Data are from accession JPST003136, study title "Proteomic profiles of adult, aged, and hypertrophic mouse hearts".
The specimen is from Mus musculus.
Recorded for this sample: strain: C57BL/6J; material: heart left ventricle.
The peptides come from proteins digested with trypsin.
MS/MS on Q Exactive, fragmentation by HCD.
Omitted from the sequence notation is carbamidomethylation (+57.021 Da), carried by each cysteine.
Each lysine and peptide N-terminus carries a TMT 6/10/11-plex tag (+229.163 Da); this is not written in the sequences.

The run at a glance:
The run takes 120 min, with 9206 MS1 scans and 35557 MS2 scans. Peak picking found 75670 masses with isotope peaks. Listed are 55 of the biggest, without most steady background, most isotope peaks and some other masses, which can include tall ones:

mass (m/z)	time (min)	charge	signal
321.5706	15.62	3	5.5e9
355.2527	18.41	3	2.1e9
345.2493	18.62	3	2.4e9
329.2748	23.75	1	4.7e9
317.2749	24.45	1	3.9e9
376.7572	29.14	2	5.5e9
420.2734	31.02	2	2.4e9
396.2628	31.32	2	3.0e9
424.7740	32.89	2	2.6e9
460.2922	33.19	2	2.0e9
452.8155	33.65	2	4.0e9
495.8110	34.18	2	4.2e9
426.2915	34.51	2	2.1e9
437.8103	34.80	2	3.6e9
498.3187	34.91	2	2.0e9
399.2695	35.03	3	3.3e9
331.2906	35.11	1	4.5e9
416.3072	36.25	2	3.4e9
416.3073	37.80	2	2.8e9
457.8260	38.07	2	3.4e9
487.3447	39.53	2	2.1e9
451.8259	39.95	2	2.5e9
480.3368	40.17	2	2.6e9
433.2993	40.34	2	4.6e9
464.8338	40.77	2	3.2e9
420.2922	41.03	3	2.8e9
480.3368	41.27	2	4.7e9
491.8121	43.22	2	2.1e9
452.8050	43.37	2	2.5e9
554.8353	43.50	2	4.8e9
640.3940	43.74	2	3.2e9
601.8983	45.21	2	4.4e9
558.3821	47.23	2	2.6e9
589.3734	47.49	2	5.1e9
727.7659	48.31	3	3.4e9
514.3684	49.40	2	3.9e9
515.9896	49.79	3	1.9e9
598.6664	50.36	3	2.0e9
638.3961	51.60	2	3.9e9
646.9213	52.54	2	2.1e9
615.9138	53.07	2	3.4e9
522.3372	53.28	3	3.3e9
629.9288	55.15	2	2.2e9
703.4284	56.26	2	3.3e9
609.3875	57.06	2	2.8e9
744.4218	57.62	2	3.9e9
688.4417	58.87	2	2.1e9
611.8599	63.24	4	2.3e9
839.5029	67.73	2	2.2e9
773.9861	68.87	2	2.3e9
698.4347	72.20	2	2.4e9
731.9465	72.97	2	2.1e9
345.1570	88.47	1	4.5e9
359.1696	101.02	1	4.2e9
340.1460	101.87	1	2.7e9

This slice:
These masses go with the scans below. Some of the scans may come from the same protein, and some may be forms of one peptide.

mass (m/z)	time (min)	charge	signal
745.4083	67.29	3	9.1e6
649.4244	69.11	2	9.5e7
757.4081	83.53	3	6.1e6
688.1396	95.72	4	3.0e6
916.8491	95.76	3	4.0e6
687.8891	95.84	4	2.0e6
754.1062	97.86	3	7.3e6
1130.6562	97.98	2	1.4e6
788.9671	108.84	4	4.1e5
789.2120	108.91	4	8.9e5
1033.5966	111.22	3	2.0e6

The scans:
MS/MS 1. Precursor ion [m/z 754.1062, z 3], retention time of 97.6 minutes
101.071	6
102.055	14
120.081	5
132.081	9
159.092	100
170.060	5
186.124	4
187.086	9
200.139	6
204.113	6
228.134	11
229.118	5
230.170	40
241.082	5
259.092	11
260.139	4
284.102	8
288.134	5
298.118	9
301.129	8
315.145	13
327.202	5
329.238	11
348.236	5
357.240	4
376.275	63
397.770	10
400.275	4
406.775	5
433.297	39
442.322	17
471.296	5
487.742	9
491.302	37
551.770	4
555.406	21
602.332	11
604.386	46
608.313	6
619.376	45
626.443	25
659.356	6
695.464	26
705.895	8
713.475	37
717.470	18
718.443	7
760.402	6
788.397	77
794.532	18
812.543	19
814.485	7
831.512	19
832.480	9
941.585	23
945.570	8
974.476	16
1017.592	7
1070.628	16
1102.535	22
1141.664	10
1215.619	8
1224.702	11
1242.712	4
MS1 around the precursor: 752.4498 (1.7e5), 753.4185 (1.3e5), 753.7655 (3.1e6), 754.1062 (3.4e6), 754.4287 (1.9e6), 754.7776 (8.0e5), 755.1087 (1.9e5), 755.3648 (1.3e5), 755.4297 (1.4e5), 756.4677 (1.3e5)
Best hit: VLLASVEEATWNLLDK selected as M+1 [99%]
Ions assigned: 159.092 is imm(W); 376.275 is y1; 604.386 is y3; 230.170 is whole tag; 713.475 is b5; 491.302 is y2; 695.464 is b5-H2O; 626.443 is b4; 941.585 is b7; 555.406 is b3; 831.512 is y5; 812.543 is b6; 794.532 is b6-H2O; 717.470 is y4; 442.322 is b2; 1070.628 is b8; 102.055 is imm(E); 259.092 is int EE; 1224.702 is b10-H2O; 329.238 is b1; 228.134 is int NL; 1141.664 is b9; 301.129 is int WN; 1017.592 is y6; 814.485 is y5-NH3; 200.139 is int NL-CO; 241.082 is int EE-H2O; 288.134 is int TW; 229.118 is int VE; 1242.712 is b10; 260.139 is int TW-CO

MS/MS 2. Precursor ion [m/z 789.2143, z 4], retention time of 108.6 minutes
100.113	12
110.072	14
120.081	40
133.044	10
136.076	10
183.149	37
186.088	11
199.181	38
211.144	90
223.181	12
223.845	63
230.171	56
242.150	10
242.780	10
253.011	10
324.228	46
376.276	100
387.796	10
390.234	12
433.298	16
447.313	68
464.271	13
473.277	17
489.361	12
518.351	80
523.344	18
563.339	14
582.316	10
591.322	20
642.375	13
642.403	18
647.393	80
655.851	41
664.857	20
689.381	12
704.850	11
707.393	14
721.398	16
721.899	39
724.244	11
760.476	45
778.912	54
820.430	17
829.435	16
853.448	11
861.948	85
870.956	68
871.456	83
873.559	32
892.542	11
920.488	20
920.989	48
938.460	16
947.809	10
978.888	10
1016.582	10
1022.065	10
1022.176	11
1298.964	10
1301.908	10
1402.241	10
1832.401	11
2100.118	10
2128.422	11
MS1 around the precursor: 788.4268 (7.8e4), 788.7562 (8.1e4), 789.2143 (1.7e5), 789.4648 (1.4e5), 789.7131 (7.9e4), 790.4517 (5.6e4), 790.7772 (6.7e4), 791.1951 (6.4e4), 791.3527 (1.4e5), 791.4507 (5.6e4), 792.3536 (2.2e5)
Best hit: AIIDHISDSFLDTTVPLLVLIEAAK selected as M+1 [99%]
Ions assigned: 376.276 is y1; 211.144 is int PL; 871.456 is b14-H2O^2 iso1; 647.393 is y4; 518.351 is y3; 870.956 is b14-H2O^2; 447.313 is y2; 230.171 is whole tag; 778.912 is b12^2; 920.989 is b15-H2O^2 iso1; 324.228 is int PLL; 760.476 is y5; 655.851 is b10-H2O^2; 120.081 is imm(F); 721.899 is b11^2 iso1; 183.149 is int PL-CO; 873.559 is y6; 664.857 is b10^2; 920.488 is b15-H2O^2; 591.322 is b9^2; 642.403 is b4; 820.430 is b13-H2O^2; 721.398 is b11^2; 829.435 is b13^2; 110.072 is imm(H); 390.234 is b5^2; 892.542 is b6; 582.316 is b9-H2O^2

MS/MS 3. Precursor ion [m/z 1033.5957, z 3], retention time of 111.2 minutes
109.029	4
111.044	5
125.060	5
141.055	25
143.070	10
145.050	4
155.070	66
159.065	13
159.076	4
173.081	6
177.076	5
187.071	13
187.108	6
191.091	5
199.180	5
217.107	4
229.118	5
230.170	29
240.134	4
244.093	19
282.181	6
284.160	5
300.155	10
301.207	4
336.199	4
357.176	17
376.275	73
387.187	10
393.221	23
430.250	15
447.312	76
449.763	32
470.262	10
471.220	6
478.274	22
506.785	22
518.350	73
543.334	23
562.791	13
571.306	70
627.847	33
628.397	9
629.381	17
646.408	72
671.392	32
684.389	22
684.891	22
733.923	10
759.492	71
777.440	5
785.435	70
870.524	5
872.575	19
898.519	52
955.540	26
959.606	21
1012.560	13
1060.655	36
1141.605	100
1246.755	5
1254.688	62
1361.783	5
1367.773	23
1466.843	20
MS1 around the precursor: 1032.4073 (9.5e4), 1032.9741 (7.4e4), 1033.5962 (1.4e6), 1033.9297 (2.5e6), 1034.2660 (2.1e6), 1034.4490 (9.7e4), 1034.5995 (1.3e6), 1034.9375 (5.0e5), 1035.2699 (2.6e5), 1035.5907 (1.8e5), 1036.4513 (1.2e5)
Best hit: AEIQNLGGELIVSALDSVTSLIQAAK [99%]
Ions assigned: 1141.605 is b9; 447.312 is y2; 376.275 is y1; 518.350 is y3; 646.408 is y4; 759.492 is y5; 785.435 is b5; 1254.688 is b10; 898.519 is b6; 1060.655 is y8; 671.392 is b4; 230.170 is whole tag; 955.540 is b7; 1367.773 is b11; 543.334 is b3; 959.606 is y7; 1466.843 is b12; 244.093 is int GGE; 872.575 is y6; 629.381 is y4-NH3; 357.176 is int LGGE; 430.250 is b2; 1012.560 is b8; 187.071 is int GE; 387.187 is int SALD; 300.155 is int GEL; 628.397 is y4-H2O; 187.108 is int VS; 1246.755 is y10; 1361.783 is y11; 870.524 is a6; 229.118 is int LD; 301.207 is b1; 159.076 is int SA

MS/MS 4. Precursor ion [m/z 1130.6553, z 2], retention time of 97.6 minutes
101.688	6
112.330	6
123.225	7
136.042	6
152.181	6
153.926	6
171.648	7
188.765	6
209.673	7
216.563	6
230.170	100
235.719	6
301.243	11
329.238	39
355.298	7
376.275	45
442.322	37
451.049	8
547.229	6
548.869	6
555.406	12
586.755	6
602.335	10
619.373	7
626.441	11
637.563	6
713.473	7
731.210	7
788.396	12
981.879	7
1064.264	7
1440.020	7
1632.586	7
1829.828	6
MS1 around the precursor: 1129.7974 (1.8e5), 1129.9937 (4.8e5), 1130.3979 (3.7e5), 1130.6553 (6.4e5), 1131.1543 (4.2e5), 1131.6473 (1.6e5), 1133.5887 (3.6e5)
Best hit: VLLASVEEATWNLLDK selected as M+1 [90%]
Ions assigned: 230.170 is whole tag; 376.275 is y1; 329.238 is b1; 442.322 is b2; 555.406 is b3; 301.243 is a1; 626.441 is b4; 713.473 is b5

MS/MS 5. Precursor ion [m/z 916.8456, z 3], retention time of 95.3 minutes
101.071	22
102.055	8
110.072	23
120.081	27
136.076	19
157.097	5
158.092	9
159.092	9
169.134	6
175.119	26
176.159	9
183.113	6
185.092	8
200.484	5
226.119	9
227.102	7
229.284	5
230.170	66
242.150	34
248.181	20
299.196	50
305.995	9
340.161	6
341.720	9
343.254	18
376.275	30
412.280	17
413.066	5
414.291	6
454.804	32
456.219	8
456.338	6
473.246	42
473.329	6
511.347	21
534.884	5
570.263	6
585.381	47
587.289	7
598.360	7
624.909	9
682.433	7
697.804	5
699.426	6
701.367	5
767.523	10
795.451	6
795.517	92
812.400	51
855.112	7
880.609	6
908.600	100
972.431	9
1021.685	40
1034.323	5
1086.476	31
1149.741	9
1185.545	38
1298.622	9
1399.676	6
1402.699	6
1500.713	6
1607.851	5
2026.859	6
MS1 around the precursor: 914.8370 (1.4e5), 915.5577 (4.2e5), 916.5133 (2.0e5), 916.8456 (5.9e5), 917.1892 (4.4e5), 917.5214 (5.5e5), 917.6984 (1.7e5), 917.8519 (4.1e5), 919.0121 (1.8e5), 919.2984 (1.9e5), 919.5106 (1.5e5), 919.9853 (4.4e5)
Best hit: LLEPLIIQVTTLVNCPQNPSNR [99%]
Ions assigned: 908.600 is b6; 795.517 is b5; 230.170 is whole tag; 812.400 is y7; 585.381 is b3; 473.246 is y4; 1021.685 is b7; 1185.545 is y10; 242.150 is int IQ; 1086.476 is y9; 175.119 is y1; 101.071 is imm(Q); 343.254 is b1; 767.523 is a5; 972.431 is y8; 1149.741 is b8; 158.092 is y1-NH3; 1298.622 is y11; 226.119 is int PQ; 185.092 is int PS; 456.219 is y4-NH3; 102.055 is imm(E); 682.433 is b4; 227.102 is int EP; 587.289 is y5; 1500.713 is y13; 880.609 is a6; 570.263 is y5-NH3; 340.161 is int PQN; 1399.676 is y12; 456.338 is b2; 157.097 is int PS-CO

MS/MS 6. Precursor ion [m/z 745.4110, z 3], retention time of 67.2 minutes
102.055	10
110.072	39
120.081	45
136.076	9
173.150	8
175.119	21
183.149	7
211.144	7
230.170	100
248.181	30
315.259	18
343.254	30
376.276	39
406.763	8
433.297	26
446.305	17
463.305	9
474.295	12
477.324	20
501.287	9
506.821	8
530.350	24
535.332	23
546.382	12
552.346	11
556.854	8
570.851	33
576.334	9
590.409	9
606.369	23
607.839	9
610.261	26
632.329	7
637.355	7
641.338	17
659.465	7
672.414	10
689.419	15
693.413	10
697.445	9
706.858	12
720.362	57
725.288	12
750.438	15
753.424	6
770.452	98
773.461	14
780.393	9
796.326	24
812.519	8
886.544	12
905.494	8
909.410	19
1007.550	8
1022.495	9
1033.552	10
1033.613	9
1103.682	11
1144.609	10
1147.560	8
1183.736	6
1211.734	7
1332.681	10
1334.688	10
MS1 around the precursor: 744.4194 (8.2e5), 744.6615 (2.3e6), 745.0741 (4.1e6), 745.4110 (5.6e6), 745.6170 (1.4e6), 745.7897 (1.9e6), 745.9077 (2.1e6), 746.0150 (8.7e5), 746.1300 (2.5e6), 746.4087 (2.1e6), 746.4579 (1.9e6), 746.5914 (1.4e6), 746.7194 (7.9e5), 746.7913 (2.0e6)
Best hit: RLEAIISGAALLADSSCTR selected as M+1 [98%]
Ions assigned: 230.170 is whole tag; 570.851 is b9^2; 610.261 is y5; 796.326 is y7; 535.332 is b8^2; 606.369 is b10^2; 175.119 is y1; 909.410 is y8; 725.288 is y6; 102.055 is imm(E); 463.305 is b6^2; 1022.495 is y9; 812.519 is b5; 406.763 is b5^2; 506.821 is b7^2; 1211.734 is b10; 1183.736 is a10

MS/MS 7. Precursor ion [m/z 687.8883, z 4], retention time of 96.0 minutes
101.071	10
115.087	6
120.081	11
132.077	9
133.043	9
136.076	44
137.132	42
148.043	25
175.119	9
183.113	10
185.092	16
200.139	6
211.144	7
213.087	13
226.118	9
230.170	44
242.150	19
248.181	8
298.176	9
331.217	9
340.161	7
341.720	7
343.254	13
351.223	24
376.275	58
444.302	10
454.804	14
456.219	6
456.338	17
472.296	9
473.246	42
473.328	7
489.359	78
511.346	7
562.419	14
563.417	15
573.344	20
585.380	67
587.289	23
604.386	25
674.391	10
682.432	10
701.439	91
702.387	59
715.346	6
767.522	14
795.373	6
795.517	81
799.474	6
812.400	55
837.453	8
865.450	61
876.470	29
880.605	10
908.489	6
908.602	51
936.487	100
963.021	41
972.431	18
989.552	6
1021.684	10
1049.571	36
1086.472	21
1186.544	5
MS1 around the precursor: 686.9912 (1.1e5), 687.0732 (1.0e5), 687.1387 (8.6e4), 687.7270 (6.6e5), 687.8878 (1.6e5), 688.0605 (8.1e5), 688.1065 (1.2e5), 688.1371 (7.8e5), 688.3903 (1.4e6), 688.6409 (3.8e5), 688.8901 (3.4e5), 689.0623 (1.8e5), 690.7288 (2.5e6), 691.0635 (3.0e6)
Same neutral mass as scan 5, at another charge. Shared peaks include that scan's b6, b7, y1, y4, y5, y7, y8 and y9.
Best hit: LLEPLIIQVTTLVNCPQNPSNR [99%]
Ions assigned: 795.517 is b5; 585.380 is b3; 812.400 is y7; 908.602 is b6; 230.170 is whole tag; 473.246 is y4; 587.289 is y5; 1086.472 is y9; 972.431 is y8; 456.338 is b2; 767.522 is a5; 343.254 is b1; 101.071 is imm(Q); 1021.684 is b7; 682.432 is b4; 880.605 is a6; 133.043 is imm(C(cam)); 175.119 is y1; 340.161 is int PQN; 715.346 is y6; 795.373 is y7-NH3; 456.219 is y4-NH3

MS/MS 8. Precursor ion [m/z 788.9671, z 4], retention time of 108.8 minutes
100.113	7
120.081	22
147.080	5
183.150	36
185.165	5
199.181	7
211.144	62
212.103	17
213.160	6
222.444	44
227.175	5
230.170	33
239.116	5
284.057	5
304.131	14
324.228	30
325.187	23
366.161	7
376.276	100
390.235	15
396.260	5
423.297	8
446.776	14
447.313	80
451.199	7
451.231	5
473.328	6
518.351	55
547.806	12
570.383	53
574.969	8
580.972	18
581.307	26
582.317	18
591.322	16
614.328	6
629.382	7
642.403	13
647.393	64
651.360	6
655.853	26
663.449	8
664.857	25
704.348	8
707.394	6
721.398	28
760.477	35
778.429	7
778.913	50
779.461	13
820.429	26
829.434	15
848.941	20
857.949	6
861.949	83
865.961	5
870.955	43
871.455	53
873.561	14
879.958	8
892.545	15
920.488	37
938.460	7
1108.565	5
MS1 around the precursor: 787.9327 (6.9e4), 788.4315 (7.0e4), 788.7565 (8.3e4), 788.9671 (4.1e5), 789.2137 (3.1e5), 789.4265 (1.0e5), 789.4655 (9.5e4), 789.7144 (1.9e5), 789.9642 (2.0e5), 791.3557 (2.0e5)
Best hit: AIIDHISDSFLDTTVPLLVLIEAAK [90%]
Ions assigned: 376.276 is y1; 447.313 is y2; 647.393 is y4; 211.144 is int PL; 518.351 is y3; 871.455 is b14-H2O^2 iso1; 778.913 is b12^2; 870.955 is b14-H2O^2; 920.488 is b15-H2O^2; 183.150 is int PL-CO; 760.477 is y5; 230.170 is whole tag; 324.228 is int PLL; 721.398 is b11^2; 655.853 is b10-H2O^2; 820.429 is b13-H2O^2; 664.857 is b10^2; 120.081 is imm(F); 582.317 is b9-H2O^2; 591.322 is b9^2; 829.434 is b13^2; 892.545 is b6; 390.235 is b5^2; 446.776 is b6^2; 873.561 is y6; 642.403 is b4; 779.461 is b5; 547.806 is b8^2; 879.958 is b14^2; 423.297 is int VPLL; 199.181 is int II-CO; 629.382 is y4-H2O; 213.160 is int LV; 185.165 is int LV-CO; 227.175 is int II

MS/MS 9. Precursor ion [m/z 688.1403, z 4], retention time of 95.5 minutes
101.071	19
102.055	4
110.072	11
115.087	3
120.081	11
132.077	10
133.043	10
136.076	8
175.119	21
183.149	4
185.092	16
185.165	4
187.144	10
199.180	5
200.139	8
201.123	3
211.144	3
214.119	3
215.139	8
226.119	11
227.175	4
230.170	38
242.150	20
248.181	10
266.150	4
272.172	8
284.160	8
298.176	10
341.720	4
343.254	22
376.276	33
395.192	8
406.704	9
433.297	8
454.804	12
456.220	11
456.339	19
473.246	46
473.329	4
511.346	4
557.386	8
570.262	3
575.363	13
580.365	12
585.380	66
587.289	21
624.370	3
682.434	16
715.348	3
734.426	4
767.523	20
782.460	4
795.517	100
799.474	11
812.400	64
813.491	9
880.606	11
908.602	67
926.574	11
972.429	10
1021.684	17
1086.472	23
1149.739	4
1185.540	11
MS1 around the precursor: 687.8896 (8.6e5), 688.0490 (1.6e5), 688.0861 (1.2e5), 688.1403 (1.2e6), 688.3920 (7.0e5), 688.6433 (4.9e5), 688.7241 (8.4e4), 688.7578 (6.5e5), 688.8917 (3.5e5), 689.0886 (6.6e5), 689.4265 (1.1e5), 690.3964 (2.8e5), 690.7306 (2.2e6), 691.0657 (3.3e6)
Best hit: LLEPLIIQVTTLVNCPQNPSNR selected as M+1 [99%]
Ions assigned: 795.517 is b5; 908.602 is b6; 585.380 is b3; 812.400 is y7; 473.246 is y4; 230.170 is whole tag; 1086.472 is y9; 343.254 is b1; 587.289 is y5; 175.119 is y1; 767.523 is a5; 242.150 is int IQ; 456.339 is b2; 101.071 is imm(Q); 1021.684 is b7; 185.092 is int PS; 682.434 is b4; 456.220 is y4-NH3; 1185.540 is y10; 226.119 is int PQ; 880.606 is a6; 187.144 is int TL-CO; 972.429 is y8; 133.043 is imm(C(cam)); 406.704 is y7^2; 557.386 is a3; 215.139 is int TL; 199.180 is int LI-CO; 183.149 is int PL-CO; 227.175 is int LI; 1149.739 is b8; 102.055 is imm(E); 715.348 is y6; 214.119 is int VN; 211.144 is int PL; 201.123 is int VT; 570.262 is y5-NH3

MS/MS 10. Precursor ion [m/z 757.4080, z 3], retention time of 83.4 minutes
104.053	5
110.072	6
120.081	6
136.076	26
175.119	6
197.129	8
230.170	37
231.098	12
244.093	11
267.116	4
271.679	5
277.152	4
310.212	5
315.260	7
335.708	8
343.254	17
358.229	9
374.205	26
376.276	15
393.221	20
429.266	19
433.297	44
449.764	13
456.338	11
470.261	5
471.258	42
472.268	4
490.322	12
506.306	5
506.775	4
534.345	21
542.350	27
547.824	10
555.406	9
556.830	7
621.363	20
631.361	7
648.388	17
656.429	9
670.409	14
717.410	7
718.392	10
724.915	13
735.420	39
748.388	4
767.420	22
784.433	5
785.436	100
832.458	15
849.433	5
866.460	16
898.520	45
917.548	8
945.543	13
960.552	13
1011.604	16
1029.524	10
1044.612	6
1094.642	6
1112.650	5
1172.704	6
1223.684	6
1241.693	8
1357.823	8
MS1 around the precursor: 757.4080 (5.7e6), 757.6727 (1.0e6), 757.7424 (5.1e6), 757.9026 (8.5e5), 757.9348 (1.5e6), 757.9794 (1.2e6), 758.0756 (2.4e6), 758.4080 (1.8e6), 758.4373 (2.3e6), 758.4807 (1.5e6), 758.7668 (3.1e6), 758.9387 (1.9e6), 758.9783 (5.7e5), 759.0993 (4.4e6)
Best hit: QALQDLLTEYMSNTGK [99%]
Ions assigned: 785.436 is b5; 898.520 is b6; 433.297 is y2; 735.420 is y5; 230.170 is whole tag; 542.350 is b3; 136.076 is imm(Y); 767.420 is b5-H2O; 534.345 is y3; 429.266 is b2; 648.388 is y4; 866.460 is y6; 1011.604 is b7; 376.276 is y1; 670.409 is b4; 231.098 is int TE; 244.093 is int QD; 1029.524 is y7; 718.392 is y5-NH3; 358.229 is b1; 1241.693 is b9; 717.410 is y5-H2O; 631.361 is y4-NH3; 1094.642 is b8-H2O; 1223.684 is b9-H2O; 104.053 is imm(M); 849.433 is y6-NH3; 1112.650 is b8; 470.261 is int LQDL

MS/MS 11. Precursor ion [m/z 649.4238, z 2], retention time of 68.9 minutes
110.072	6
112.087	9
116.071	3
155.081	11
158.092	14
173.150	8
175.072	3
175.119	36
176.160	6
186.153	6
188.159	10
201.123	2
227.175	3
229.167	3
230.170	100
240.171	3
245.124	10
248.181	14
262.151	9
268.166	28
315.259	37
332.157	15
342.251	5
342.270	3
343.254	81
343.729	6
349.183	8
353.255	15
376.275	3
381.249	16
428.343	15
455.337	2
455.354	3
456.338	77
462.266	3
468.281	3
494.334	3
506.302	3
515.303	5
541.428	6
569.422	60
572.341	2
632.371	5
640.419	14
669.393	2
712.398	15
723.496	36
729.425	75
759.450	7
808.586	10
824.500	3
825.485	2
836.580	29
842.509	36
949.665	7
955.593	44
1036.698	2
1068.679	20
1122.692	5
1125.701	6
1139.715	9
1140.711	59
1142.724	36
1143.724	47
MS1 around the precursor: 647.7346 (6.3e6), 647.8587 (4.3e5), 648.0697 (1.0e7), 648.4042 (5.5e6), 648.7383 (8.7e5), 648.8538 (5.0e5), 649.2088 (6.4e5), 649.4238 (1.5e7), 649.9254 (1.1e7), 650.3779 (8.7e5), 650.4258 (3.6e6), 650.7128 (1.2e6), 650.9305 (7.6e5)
Best hit: LILPGLISSR [99%]
Ions assigned: 230.170 is whole tag; 343.254 is b1; 456.338 is b2; 729.425 is y7; 569.422 is b3; 955.593 is y9; 315.259 is a1; 723.496 is b5; 842.509 is y8; 175.119 is y1; 836.580 is b6; 268.166 is int LPG; 381.249 is int ILPG; 332.157 is y3-NH3; 712.398 is y7-NH3; 428.343 is a2; 158.092 is y1-NH3; 640.419 is p-H2O^2; 155.081 is int PG; 808.586 is a6; 245.124 is y2-NH3; 112.087 is imm(R-NH3); 262.151 is y2; 349.183 is y3; 949.665 is b7; 541.428 is a3; 632.371 is y6; 468.281 is int PGLIS; 824.500 is y8-H2O; 175.072 is int SS; 227.175 is int IL; 462.266 is y4; 1036.698 is b8; 825.485 is y8-NH3; 201.123 is int IS

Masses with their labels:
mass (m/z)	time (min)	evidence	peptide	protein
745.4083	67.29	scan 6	RLEAIISGAALLADSSCTR selected as M+1	Ctnna3
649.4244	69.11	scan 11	LILPGLISSR	Selenbp1 (or a close relative)
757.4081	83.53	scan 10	QALQDLLTEYMSNTGK	Ctnna3
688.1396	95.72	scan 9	LLEPLIIQVTTLVNCPQNPSNR selected as M+1	Ctnna3
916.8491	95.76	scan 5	LLEPLIIQVTTLVNCPQNPSNR	Ctnna3
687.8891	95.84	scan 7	LLEPLIIQVTTLVNCPQNPSNR	Ctnna3
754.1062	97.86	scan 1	VLLASVEEATWNLLDK selected as M+1	Ctnna3
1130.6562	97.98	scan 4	VLLASVEEATWNLLDK selected as M+1	Ctnna3
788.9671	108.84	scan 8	AIIDHISDSFLDTTVPLLVLIEAAK	Ctnna3
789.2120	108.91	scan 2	AIIDHISDSFLDTTVPLLVLIEAAK selected as M+1	Ctnna3
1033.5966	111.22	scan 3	AEIQNLGGELIVSALDSVTSLIQAAK	Ctnna3

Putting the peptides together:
- Scans 1, 2, 3, 4, 5, 6, 7, 8, 9 and 10: 6 peptides of Catenin alpha-3 (Ctnna3, Q65CL1). These scans cover residues 26-47, 57-72, 303-321, 337-352, 380-404 and 787-812 of its 895 residues.